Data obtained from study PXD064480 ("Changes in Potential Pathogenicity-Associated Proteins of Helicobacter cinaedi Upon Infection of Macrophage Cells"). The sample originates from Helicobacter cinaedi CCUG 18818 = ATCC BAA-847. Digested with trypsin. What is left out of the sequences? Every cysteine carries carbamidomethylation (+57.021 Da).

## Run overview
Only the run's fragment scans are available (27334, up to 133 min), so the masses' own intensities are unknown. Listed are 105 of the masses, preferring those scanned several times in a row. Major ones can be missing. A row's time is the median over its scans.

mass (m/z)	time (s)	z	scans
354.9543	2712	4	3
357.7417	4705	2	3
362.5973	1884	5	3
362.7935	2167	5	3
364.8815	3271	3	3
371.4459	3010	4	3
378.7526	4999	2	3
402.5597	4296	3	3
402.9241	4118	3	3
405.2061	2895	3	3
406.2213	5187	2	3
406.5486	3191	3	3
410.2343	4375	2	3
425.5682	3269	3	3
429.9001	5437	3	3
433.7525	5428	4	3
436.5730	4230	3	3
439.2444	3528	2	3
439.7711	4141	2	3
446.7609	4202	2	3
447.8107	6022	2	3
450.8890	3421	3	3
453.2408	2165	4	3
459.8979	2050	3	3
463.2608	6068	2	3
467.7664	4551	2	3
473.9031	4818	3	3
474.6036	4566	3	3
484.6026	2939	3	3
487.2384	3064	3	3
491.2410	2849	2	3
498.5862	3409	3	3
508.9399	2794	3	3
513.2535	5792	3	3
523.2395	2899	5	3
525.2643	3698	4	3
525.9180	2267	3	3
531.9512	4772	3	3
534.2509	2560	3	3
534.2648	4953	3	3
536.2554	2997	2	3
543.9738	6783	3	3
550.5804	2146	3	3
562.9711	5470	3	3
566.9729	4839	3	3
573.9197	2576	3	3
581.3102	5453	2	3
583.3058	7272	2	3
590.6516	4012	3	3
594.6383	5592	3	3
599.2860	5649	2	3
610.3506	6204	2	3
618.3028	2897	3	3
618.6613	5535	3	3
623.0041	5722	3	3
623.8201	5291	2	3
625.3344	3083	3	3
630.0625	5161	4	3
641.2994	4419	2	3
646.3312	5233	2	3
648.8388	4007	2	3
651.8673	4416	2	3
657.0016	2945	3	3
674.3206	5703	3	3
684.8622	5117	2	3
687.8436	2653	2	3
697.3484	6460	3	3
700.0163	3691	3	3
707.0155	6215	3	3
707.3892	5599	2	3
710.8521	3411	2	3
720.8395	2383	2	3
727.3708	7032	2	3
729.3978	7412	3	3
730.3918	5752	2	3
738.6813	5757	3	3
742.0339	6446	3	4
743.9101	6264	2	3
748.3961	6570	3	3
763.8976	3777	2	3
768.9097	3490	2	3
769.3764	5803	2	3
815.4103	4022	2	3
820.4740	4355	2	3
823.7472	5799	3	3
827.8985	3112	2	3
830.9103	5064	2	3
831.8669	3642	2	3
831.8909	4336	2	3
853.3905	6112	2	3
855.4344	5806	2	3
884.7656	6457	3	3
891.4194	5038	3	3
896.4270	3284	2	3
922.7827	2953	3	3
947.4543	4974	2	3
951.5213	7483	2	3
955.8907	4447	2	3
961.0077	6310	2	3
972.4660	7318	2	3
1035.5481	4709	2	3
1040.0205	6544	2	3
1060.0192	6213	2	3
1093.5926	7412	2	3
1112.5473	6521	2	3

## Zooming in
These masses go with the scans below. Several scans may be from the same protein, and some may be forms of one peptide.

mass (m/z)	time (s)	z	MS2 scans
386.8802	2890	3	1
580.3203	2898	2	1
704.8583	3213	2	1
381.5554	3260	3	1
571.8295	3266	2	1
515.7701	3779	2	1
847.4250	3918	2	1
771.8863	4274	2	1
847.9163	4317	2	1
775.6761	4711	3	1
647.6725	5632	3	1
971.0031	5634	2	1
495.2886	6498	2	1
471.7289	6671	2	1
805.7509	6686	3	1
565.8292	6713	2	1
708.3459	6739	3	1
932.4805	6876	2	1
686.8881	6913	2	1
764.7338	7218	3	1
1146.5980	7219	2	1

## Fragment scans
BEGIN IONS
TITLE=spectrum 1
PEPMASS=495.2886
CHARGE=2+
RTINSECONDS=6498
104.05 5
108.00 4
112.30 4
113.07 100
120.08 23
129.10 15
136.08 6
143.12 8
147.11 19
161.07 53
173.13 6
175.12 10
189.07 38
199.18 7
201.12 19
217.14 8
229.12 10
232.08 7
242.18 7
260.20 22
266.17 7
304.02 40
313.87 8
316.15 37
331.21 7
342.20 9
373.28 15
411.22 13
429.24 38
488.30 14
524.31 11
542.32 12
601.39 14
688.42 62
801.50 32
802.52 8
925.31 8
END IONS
Interpreted peaks: 147.11 is y1+ +K | 260.20 is y2+ +L | 373.28 is y3+ +I | 488.30 is y4+ +D | 601.39 is y5+ +I | 688.42 is y6+ +S | 801.50 is y7+ +L | 189.07 is b2+ +GM | 129.10 is y1-H2O+ | 242.18 is y2-H2O+ | 161.07 is a2+ | 316.15 is internal SID | 342.20 is internal IDI | 429.24 is internal LSID | 104.05 is immonium M
ID: GMLSIDILK [almost certain, 99%]
From: Type VI secretion protein IcmF (HCCG_02209, A0ABN0BEF9)

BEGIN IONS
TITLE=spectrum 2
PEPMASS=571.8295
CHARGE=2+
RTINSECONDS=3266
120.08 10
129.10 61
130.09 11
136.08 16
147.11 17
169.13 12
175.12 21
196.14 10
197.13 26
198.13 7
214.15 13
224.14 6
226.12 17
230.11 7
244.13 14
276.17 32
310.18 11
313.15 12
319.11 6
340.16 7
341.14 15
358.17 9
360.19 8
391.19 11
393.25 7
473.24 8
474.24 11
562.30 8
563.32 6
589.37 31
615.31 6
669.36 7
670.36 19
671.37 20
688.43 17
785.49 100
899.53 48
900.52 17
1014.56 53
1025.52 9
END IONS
Interpreted peaks: 175.12 is y1+ +R | 589.37 is y5+ | 688.43 is y6+ +V | 785.49 is y7+ +P | 393.25 is y7++ | 899.53 is y8+ +N | 1014.56 is y9+ +D | 244.13 is b2+ +KD | 358.17 is b3+ +N | 226.12 is b2-H2O+ | 340.16 is b3-H2O+ | 341.14 is b3-NH3+ | 563.32 is p-NH3++ | 169.13 is internal PV-CO | 197.13 is internal PV
ID: KDNPVSTLIR [almost certain, 99%]
From: Type VI secretion protein IcmF (HCCG_02209, A0ABN0BEF9)

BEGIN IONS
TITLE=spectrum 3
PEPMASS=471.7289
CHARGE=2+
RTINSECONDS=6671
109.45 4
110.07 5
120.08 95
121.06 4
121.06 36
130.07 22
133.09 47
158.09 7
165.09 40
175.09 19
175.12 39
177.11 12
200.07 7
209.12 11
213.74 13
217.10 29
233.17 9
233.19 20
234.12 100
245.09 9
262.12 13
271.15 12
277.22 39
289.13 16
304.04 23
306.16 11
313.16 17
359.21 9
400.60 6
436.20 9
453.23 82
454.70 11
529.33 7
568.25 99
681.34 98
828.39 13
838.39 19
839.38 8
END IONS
Interpreted peaks: 175.12 is y1+ +R | 306.16 is y2+ +M | 453.23 is y3+ +F | 568.25 is y4+ +D | 681.34 is y5+ +L | 828.39 is y6+ +F | 262.12 is b2+ +NF | 158.09 is y1-NH3+ | 289.13 is y2-NH3+ | 436.20 is y3-NH3+ | 245.09 is b2-NH3+ | 234.12 is a2+ | 120.08 is immonium F
ID: NFLDFMR [almost certain, 99%]
From: Type VI secretion protein IcmF (HCCG_02209, A0ABN0BEF9)

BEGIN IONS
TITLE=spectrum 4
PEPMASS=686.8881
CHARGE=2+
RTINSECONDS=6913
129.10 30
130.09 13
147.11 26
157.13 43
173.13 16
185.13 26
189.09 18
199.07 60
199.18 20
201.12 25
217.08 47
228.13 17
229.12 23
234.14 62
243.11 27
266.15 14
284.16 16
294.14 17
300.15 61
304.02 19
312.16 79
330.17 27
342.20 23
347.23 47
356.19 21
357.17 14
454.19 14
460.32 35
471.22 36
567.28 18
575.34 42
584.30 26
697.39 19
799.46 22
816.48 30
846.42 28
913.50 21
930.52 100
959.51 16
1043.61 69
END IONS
Interpreted peaks: 147.11 is y1+ +K | 234.14 is y2+ +S | 347.23 is y3+ +L | 575.34 is y5+ +DI | 816.48 is y7+ +QL | 930.52 is y8+ +N | 1043.61 is y9+ +L | 217.08 is b2+ +ES | 330.17 is b3+ +I | 129.10 is y1-H2O+ | 130.09 is y1-NH3+ | 799.46 is y7-NH3+ | 913.50 is y8-NH3+ | 199.07 is b2-H2O+ | 312.16 is b3-H2O+ | 189.09 is a2+ | 173.13 is internal SI-CO | 201.12 is internal SI | 228.13 is internal LN | 229.12 is internal LD | 243.11 is internal NQ | 342.20 is internal LDI | 356.19 is internal LNQ | 471.22 is internal NQLD
ID: ESILNQLDILSK [almost certain, 99%]
From: Type VI secretion protein IcmF (HCCG_02209, A0ABN0BEF9)

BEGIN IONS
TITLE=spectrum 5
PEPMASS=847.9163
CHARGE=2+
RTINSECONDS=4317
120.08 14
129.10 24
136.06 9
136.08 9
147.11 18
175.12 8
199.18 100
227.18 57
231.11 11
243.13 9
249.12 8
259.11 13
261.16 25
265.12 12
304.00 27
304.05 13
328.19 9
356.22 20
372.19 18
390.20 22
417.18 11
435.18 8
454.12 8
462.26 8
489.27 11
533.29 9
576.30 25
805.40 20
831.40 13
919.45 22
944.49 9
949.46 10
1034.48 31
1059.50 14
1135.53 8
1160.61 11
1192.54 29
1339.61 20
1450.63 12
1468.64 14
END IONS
Interpreted peaks: 147.11 is y1+ +K | 261.16 is y2+ +N | 390.20 is y3+ +E | 489.27 is y4+ +V | 576.30 is y5+ +S | 805.40 is y7+ +TQ | 919.45 is y8+ +N | 1034.48 is y9+ +N(deam) | 1135.53 is y10+ +T | 1192.54 is y11+ +G | 1339.61 is y12+ +F | 1468.64 is y13+ +E | 227.18 is b2+ +II | 356.22 is b3+ +E | 129.10 is y1-H2O+ | 372.19 is y3-H2O+ | 1450.63 is y13-H2O+ | 199.18 is a2+ | 243.13 is internal IE | 435.18 is internal EFGT | 120.08 is immonium F
ID: IIEFGTN(deam)NTQSVENK [highly likely, 95%]; alternatively IIEFGTNN(deam)TQSVENK [less likely, 5%]
From: Type VI secretion protein IcmF (HCCG_02209, A0ABN0BEF9)

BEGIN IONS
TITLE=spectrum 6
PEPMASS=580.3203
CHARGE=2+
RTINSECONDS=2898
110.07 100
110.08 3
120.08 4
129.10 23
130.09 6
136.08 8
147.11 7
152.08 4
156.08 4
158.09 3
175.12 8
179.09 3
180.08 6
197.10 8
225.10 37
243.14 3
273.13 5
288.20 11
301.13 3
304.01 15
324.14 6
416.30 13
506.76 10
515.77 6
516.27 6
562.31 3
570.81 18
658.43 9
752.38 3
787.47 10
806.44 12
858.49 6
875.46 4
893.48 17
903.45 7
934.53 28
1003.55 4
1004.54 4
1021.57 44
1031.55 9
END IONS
Interpreted peaks: 147.11 is y1+ +K | 416.30 is y3+ +LR | 658.43 is y5+ +LE | 787.47 is y6+ +E | 934.53 is y7+ +F | 1021.57 is y8+ +S | 225.10 is b2+ +HS | 506.76 is b8++ | 129.10 is y1-H2O+ | 130.09 is y1-NH3+ | 1003.55 is y8-H2O+ | 1004.54 is y8-NH3+ | 197.10 is a2+ | 570.81 is p-H2O++ | 243.14 is internal EL | 110.07 is immonium H | 120.08 is immonium F
ID: HSFELELRK picked at isotope +1 [almost certain, 99%]
From: Lipoprotein (HCCG_01052, A0ABN0BBF5)

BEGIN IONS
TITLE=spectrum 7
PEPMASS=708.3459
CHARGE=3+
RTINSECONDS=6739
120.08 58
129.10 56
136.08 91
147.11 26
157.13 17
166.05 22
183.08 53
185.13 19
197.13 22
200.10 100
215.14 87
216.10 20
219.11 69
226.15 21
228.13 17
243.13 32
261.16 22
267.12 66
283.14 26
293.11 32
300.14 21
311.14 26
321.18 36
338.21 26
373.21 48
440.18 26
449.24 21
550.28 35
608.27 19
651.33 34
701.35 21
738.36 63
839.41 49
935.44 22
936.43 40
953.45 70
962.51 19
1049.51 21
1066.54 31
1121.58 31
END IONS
Interpreted peaks: -
ID: no peptide assigned

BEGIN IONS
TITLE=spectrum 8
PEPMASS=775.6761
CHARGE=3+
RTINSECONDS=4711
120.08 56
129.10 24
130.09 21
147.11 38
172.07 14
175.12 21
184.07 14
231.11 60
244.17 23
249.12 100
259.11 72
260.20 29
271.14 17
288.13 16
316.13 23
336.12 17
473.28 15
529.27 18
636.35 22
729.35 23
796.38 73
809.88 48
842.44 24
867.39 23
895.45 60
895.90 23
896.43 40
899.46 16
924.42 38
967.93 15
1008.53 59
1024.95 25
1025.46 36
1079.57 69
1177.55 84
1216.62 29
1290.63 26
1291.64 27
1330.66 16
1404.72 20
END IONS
Interpreted peaks: -
ID: unidentified

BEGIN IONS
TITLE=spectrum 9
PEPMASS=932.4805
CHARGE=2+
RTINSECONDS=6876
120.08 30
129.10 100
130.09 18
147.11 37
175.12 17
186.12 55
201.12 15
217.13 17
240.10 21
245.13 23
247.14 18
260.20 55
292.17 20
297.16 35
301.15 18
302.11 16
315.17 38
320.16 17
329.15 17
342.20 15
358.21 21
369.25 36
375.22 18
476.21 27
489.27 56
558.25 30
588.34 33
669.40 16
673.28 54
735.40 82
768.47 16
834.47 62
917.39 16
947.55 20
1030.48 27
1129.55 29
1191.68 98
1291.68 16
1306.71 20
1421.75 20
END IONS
Interpreted peaks: 147.11 is y1+ +K | 260.20 is y2+ +I | 375.22 is y3+ +D | 489.27 is y4+ +N | 588.34 is y5+ +V | 735.40 is y6+ +F | 834.47 is y7+ +V | 947.55 is y8+ +I | 1191.68 is y10+ +PF | 1306.71 is y11+ +D | 1421.75 is y12+ +D | 186.12 is b2+ +GK | 315.17 is b3+ +E | 558.25 is b5+ +QD | 673.28 is b6+ +D | 917.39 is b8+ +PF | 1030.48 is b9+ +I | 1129.55 is b10+ +V | 129.10 is y1-H2O+ | 130.09 is y1-NH3+ | 297.16 is b3-H2O+ | 217.13 is internal PF-CO | 245.13 is internal PF | 247.14 is internal VF | 329.15 is internal VND | 358.21 is internal PFI | 120.08 is immonium F
ID: GKEQDDPFIVFVNDIK [almost certain, 99%]
From: Type VI secretion protein IcmF (HCCG_02209, A0ABN0BEF9)

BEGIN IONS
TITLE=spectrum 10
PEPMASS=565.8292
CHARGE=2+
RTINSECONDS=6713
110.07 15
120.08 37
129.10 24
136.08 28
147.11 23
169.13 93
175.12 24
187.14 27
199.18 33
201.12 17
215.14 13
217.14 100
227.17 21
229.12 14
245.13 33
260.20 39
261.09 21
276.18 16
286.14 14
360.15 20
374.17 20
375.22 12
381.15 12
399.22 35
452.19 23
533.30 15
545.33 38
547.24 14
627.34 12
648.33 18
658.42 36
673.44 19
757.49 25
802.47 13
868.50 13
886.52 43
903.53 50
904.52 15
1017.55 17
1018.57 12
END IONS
Interpreted peaks: 147.11 is y1+ +K | 260.20 is y2+ +I | 375.22 is y3+ +D | 545.33 is y5+ +GL | 658.42 is y6+ +L | 757.49 is y7+ +V | 886.52 is y8+ +E | 1017.55 is y9+ +M | 245.13 is b2+ +IM | 374.17 is b3+ +E | 129.10 is y1-H2O+ | 868.50 is y8-H2O+ | 217.14 is a2+ | 286.14 is internal GLD | 399.22 is internal EVLG
ID: IMEVLGLDIK [almost certain, 99%]
From: Type VI secretion protein IcmF (HCCG_02209, A0ABN0BEF9)

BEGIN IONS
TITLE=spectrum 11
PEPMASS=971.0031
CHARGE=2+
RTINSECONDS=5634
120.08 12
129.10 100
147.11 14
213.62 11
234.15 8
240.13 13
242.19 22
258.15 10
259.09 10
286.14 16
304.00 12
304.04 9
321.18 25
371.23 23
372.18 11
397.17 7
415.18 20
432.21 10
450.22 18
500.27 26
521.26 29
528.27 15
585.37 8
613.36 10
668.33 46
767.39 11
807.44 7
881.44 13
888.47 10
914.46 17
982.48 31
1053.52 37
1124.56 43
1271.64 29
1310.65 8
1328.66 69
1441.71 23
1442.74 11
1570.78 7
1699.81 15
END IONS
Interpreted peaks: 147.11 is y1+ +K | 234.15 is y2+ +S | 321.18 is y3+ +S | 450.22 is y4+ +E | 521.26 is y5+ +A | 668.33 is y6+ +F | 767.39 is y7+ +V | 881.44 is y8+ +N | 982.48 is y9+ +T | 1053.52 is y10+ +A | 1124.56 is y11+ +A | 1271.64 is y12+ +F | 1328.66 is y13+ +G | 1570.78 is y15+ +EL | 1699.81 is y16+ +E | 914.46 is y17++ +K | 242.19 is b2+ +IK | 371.23 is b3+ +E | 500.27 is b4+ +E | 613.36 is b5+ +L | 129.10 is y1-H2O+ | 432.21 is y4-H2O+ | 1310.65 is y13-H2O+ | 240.13 is internal KE-H2O | 258.15 is internal KE | 259.09 is internal EE | 372.18 is internal EEL | 120.08 is immonium F
ID: IKEELGFAATNVFAESSK [almost certain, 99%]
From: Type VI secretion protein IcmF (HCCG_02209, A0ABN0BEF9)

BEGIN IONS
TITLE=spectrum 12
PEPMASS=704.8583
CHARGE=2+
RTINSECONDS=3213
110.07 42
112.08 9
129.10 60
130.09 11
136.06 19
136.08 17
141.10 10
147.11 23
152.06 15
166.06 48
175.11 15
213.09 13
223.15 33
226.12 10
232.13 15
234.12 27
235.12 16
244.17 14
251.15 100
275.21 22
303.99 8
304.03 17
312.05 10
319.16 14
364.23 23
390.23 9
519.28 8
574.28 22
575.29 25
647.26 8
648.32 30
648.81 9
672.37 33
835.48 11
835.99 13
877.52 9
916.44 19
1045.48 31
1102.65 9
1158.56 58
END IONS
Interpreted peaks: 147.11 is y1+ +K | 275.21 is y2+ +K | 390.23 is y3+ +D | 519.28 is y4+ +E | 916.44 is y7+ +SFY | 1045.48 is y8+ +E | 1158.56 is y9+ +I | 648.32 is y10++ +H | 251.15 is b2+ +IH | 364.23 is b3+ +I | 129.10 is y1-H2O+ | 130.09 is y1-NH3+ | 223.15 is a2+ | 110.07 is immonium H | 136.08 is immonium Y
ID: IHIESFYEDKK [almost certain, 99%]
From: Type VI secretion protein IcmF (HCCG_02209, A0ABN0BEF9)

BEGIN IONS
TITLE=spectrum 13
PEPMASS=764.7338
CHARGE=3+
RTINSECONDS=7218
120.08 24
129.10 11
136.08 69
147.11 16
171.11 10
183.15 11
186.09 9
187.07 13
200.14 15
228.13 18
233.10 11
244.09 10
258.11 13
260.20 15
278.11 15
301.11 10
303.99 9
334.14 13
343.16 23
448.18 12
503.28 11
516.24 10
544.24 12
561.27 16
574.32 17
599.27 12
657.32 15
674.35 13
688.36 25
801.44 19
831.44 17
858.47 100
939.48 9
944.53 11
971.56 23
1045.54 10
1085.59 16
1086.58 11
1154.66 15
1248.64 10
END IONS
Interpreted peaks: 147.11 is y1+ +K | 260.20 is y2+ +I | 503.28 is y4+ +NE | 574.32 is y5+ +A | 688.36 is y6+ +N | 801.44 is y7+ +L | 858.47 is y8+ +G | 971.56 is y9+ +I | 1085.59 is y10+ +N | 228.13 is b2+ +LN | 343.16 is b3+ +D | 561.27 is b5+ +AF | 674.35 is b6+ +L | 129.10 is y1-H2O+ | 544.24 is b5-NH3+ | 657.32 is b6-NH3+ | 200.14 is a2+ | 171.11 is internal LG | 186.09 is internal NA | 187.07 is internal DA | 244.09 is internal NE | 258.11 is internal GEA | 278.11 is internal YN | 301.11 is internal NDA | 334.14 is internal DAF | 448.18 is internal NDAF | 120.08 is immonium F | 136.08 is immonium Y
ID: LNDAFLLGEAYNIGLNANEIK [almost certain, 99%]
From: Type VI secretion protein IcmF (HCCG_02209, A0ABN0BEF9)

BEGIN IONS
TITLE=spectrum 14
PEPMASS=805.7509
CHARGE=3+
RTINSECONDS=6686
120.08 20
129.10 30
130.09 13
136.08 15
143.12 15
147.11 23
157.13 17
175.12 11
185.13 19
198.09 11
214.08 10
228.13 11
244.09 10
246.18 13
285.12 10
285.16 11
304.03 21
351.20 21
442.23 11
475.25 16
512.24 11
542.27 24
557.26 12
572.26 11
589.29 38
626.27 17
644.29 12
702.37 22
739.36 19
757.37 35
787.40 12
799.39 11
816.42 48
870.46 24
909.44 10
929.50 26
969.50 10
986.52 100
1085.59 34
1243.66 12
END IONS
Interpreted peaks: 147.11 is y1+ +K | 246.18 is y2+ +V | 475.25 is y4+ +ND | 589.29 is y5+ +N | 702.37 is y6+ +I | 816.42 is y7+ +N | 929.50 is y8+ +L | 986.52 is y9+ +G | 1085.59 is y10+ +V | 1243.66 is y12+ +SA | 185.13 is b2+ +IA | 442.23 is b4+ +EQ | 644.29 is b6+ +DS | 757.37 is b7+ +I | 870.46 is b8+ +L | 129.10 is y1-H2O+ | 130.09 is y1-NH3+ | 572.26 is y5-NH3+ | 799.39 is y7-NH3+ | 969.50 is y9-NH3+ | 739.36 is b7-H2O+ | 157.13 is a2+ | 228.13 is internal LN | 244.09 is internal QD | 285.16 is internal GLN
ID: IAEQDSILSSGASAVGLNINNDVK [almost certain, 99%]
From: Type VI secretion protein IcmF (HCCG_02209, A0ABN0BEF9)

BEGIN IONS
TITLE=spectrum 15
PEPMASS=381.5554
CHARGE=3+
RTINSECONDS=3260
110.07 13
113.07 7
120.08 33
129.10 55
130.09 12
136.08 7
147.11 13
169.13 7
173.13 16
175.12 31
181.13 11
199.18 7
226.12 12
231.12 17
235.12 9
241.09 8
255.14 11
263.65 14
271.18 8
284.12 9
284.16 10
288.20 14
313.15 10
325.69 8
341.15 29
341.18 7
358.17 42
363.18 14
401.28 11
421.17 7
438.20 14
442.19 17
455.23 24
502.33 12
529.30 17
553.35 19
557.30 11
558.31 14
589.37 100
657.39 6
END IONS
Same neutral mass as scan 2, at another charge and at about the same time. The peaks in common include scan 2's b3+, y1+ and y5+.
Interpreted peaks: 175.12 is y1+ +R | 288.20 is y2+ +I | 401.28 is y3+ +L | 502.33 is y4+ +T | 589.37 is y5+ +S | 358.17 is b3+ +KDN | 455.23 is b4+ +P | 271.18 is y2-NH3+ | 226.12 is b2-H2O+ | 341.15 is b3-NH3+ | 438.20 is b4-NH3+ | 363.18 is b7-NH3++ | 284.16 is internal PVS
ID: KDNPVSTLIR [almost certain, 99%]
From: Type VI secretion protein IcmF (HCCG_02209, A0ABN0BEF9)

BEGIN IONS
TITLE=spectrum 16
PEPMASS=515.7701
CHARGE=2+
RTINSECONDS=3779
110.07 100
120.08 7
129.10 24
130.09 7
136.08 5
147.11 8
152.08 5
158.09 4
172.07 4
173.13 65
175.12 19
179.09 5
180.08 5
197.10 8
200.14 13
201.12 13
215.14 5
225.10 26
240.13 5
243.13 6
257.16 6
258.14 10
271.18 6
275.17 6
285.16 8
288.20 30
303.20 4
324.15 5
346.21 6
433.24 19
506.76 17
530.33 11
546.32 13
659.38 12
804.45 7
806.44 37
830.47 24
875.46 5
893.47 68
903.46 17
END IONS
Interpreted peaks: 175.12 is y1+ +R | 288.20 is y2+ +L | 530.33 is y4+ +LE | 806.44 is y6+ +FE | 893.47 is y7+ +S | 225.10 is b2+ +HS | 158.09 is y1-NH3+ | 271.18 is y2-NH3+ | 875.46 is y7-H2O+ | 197.10 is a2+ | 506.76 is p-H2O++ | 215.14 is internal EL-CO | 243.13 is internal EL | 110.07 is immonium H | 120.08 is immonium F
ID: HSFELELR [almost certain, 99%]
From: Lipoprotein (HCCG_01052, A0ABN0BBF5)

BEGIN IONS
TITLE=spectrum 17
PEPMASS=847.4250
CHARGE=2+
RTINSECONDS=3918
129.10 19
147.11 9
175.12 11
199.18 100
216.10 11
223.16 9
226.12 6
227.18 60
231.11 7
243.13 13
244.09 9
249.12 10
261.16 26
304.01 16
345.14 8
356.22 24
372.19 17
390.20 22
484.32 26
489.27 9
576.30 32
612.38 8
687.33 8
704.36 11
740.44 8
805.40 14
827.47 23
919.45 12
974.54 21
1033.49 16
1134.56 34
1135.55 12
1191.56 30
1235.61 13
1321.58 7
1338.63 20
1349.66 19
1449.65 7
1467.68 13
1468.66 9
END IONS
Relative to scan 5, the neutral mass is about 0.98 Da lighter. Shared peaks include scan 5's b3+, y1+, y2+, y3+, y4+, y5+, y7+ and y8+. Moved by the same mass: that scan's y9+ to 1033.49, y11+ to 1191.56, y12+ to 1338.63, y13+ to 1467.68.
Interpreted peaks: 147.11 is y1+ +K | 261.16 is y2+ +N | 390.20 is y3+ +E | 489.27 is y4+ +V | 576.30 is y5+ +S | 704.36 is y6+ +Q | 805.40 is y7+ +T | 919.45 is y8+ +N | 1033.49 is y9+ +N | 1191.56 is y11+ +GT | 1338.63 is y12+ +F | 1467.68 is y13+ +E | 227.18 is b2+ +II | 356.22 is b3+ +E | 129.10 is y1-H2O+ | 372.19 is y3-H2O+ | 687.33 is y6-NH3+ | 1449.65 is y13-H2O+ | 199.18 is a2+ | 216.10 is internal TN | 243.13 is internal IE | 244.09 is internal EN
ID: IIEFGTNNTQSVENK [almost certain, 99%]
From: Type VI secretion protein IcmF (HCCG_02209, A0ABN0BEF9)

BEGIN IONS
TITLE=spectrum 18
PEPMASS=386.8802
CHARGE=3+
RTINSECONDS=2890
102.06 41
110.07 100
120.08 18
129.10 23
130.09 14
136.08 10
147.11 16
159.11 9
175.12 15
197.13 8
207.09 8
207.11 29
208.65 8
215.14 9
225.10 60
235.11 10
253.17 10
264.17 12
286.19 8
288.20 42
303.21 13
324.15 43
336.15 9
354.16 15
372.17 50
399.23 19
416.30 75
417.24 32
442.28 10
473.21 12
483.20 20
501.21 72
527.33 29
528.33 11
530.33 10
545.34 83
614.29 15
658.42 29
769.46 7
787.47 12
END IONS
Relative to scan 16, this peptide measures about 128.09 Da heavier. Shared peaks include scan 16's b2+. Moved by the same mass: scan 16's y1+ to 303.21 (y2+ here), y2+ to 416.30 (y3+ here), y4+ to 658.42 (y5+ here).
Interpreted peaks: 147.11 is y1+ +K | 303.21 is y2+ +R | 416.30 is y3+ +L | 208.65 is y3++ | 545.34 is y4+ +E | 658.42 is y5+ +L | 787.47 is y6+ +E | 225.10 is b2+ +HS | 372.17 is b3+ +F | 501.21 is b4+ +E | 614.29 is b5+ +L | 129.10 is y1-H2O+ | 130.09 is y1-NH3+ | 286.19 is y2-NH3+ | 527.33 is y4-H2O+ | 264.17 is y4-H2O++ | 769.46 is y6-H2O+ | 207.09 is b2-H2O+ | 354.16 is b3-H2O+ | 483.20 is b4-H2O+ | 473.21 is a4+ | 207.11 is internal SF-CO | 235.11 is internal SF | 102.06 is immonium E | 110.07 is immonium H | 120.08 is immonium F
ID: HSFELELRK [almost certain, 99%]
From: Lipoprotein (HCCG_01052, A0ABN0BBF5)

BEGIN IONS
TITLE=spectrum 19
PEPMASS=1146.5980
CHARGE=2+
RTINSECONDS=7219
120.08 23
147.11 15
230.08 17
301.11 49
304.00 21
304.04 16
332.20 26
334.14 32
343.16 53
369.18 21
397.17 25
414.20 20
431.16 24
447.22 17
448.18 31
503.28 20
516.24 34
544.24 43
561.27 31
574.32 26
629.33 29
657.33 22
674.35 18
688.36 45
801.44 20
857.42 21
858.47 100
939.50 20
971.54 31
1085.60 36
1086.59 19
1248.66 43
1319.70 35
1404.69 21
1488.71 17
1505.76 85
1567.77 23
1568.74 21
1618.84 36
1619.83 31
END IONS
The same neutral mass as scan 13, in a different charge state and at about the same time. The peaks in common include that scan's y1+, y4+, y5+, y6+, y7+, y8+, y9+ and y10+.
Interpreted peaks: 147.11 is y1+ +K | 503.28 is y4+ +NEI | 574.32 is y5+ +A | 688.36 is y6+ +N | 801.44 is y7+ +L | 858.47 is y8+ +G | 971.54 is y9+ +I | 1085.60 is y10+ +N | 1248.66 is y11+ +Y | 1319.70 is y12+ +A | 1505.76 is y14+ +GE | 1618.84 is y15+ +L | 343.16 is b3+ +LND | 414.20 is b4+ +A | 561.27 is b5+ +F | 674.35 is b6+ +L | 1488.71 is y14-NH3+ | 397.17 is b4-NH3+ | 544.24 is b5-NH3+ | 657.33 is b6-NH3+ | 230.08 is internal ND | 301.11 is internal NDA | 332.20 is internal AFL | 334.14 is internal DAF | 447.22 is internal DAFL | 448.18 is internal NDAF | 120.08 is immonium F
ID: LNDAFLLGEAYNIGLNANEIK [almost certain, 99%]
From: Type VI secretion protein IcmF (HCCG_02209, A0ABN0BEF9)

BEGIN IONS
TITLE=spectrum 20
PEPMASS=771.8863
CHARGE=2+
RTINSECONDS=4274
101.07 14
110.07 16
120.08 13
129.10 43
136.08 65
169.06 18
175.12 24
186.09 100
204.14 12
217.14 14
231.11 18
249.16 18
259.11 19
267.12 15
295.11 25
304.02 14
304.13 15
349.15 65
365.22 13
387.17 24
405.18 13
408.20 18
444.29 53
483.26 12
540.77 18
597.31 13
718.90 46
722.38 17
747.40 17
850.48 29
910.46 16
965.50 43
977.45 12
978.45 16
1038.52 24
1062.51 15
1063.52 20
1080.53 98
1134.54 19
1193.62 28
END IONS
Interpreted peaks: 722.38 is y6+ | 1063.52 is b8+ | 129.10 is y1-H2O+ | 217.14 is a2+ | 101.07 is immonium Q | 136.08 is immonium Y
ID: MLREYQELM(ox)SVK [about even, 55%]

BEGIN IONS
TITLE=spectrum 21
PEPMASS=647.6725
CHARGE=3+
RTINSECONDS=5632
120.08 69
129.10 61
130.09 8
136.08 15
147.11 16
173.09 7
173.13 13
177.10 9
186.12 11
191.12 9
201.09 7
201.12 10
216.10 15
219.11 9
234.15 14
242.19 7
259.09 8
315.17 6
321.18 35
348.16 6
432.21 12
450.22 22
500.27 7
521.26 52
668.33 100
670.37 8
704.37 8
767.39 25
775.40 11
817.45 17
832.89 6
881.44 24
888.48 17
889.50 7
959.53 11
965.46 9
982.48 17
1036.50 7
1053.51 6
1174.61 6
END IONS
The same neutral mass as scan 11, at another charge and at about the same time. The peaks in common include that scan's y3+, y4+, y5+, y6+, y7+, y8+, y9+ and y10+.
Interpreted peaks: 147.11 is y1+ +K | 234.15 is y2+ +S | 321.18 is y3+ +S | 450.22 is y4+ +E | 521.26 is y5+ +A | 668.33 is y6+ +F | 767.39 is y7+ +V | 881.44 is y8+ +N | 982.48 is y9+ +T | 1053.51 is y10+ +A | 242.19 is b2+ +IK | 500.27 is b4+ +EE | 670.37 is b6+ +LG | 817.45 is b7+ +F | 888.48 is b8+ +A | 959.53 is b9+ +A | 1174.61 is b11+ +TN | 129.10 is y1-H2O+ | 130.09 is y1-NH3+ | 432.21 is y4-H2O+ | 965.46 is y9-NH3+ | 1036.50 is y10-NH3+ | 173.09 is internal AT | 191.12 is internal FA-CO | 201.09 is internal AE | 216.10 is internal TN | 219.11 is internal FA | 259.09 is internal EE | 315.17 is internal TNV | 348.16 is internal FAE | 120.08 is immonium F
ID: IKEELGFAATNVFAESSK [almost certain, 99%]
From: Type VI secretion protein IcmF (HCCG_02209, A0ABN0BEF9)

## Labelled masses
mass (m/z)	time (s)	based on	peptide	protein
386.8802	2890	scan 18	HSFELELRK	Lipoprotein (A0ABN0BBF5)
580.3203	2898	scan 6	HSFELELRK picked at isotope +1	Lipoprotein (A0ABN0BBF5)
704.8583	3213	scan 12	IHIESFYEDKK	Type VI secretion protein IcmF (A0ABN0BEF9)
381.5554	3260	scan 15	KDNPVSTLIR	Type VI secretion protein IcmF (A0ABN0BEF9)
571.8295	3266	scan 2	KDNPVSTLIR	Type VI secretion protein IcmF (A0ABN0BEF9)
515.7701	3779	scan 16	HSFELELR	Lipoprotein (A0ABN0BBF5)
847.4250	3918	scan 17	IIEFGTNNTQSVENK	Type VI secretion protein IcmF (A0ABN0BEF9)
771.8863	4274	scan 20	MLREYQELM(ox)SVK (uncertain)	-
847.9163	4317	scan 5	IIEFGTN(deam)NTQSVENK (site uncertain)	Type VI secretion protein IcmF (A0ABN0BEF9)
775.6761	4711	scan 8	unlabelled	-
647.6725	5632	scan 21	IKEELGFAATNVFAESSK	Type VI secretion protein IcmF (A0ABN0BEF9)
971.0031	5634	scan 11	IKEELGFAATNVFAESSK	Type VI secretion protein IcmF (A0ABN0BEF9)
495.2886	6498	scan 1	GMLSIDILK	Type VI secretion protein IcmF (A0ABN0BEF9)
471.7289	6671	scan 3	NFLDFMR	Type VI secretion protein IcmF (A0ABN0BEF9)
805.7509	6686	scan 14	IAEQDSILSSGASAVGLNINNDVK	Type VI secretion protein IcmF (A0ABN0BEF9)
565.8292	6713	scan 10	IMEVLGLDIK	Type VI secretion protein IcmF (A0ABN0BEF9)
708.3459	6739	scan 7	unlabelled	-
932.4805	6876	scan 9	GKEQDDPFIVFVNDIK	Type VI secretion protein IcmF (A0ABN0BEF9)
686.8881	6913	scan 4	ESILNQLDILSK	Type VI secretion protein IcmF (A0ABN0BEF9)
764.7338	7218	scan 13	LNDAFLLGEAYNIGLNANEIK	Type VI secretion protein IcmF (A0ABN0BEF9)
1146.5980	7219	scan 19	LNDAFLLGEAYNIGLNANEIK	Type VI secretion protein IcmF (A0ABN0BEF9)

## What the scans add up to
- Scans 1, 2, 3, 4, 5, 9, 10, 11, 12, 13, 14, 15, 17, 19 and 21: 11 peptides of Type VI secretion protein IcmF (HCCG_02209, A0ABN0BEF9). These scans cover residues 632-642, 679-696, 743-751, 777-798, 806-826, 842-875, 881-895, 903-918 and 1026-1032 of its 1183 residues.
- Scans 6, 16 and 18: 2 peptides of Lipoprotein (HCCG_01052, A0ABN0BBF5). These scans cover residues 225-233 of its 233 residues.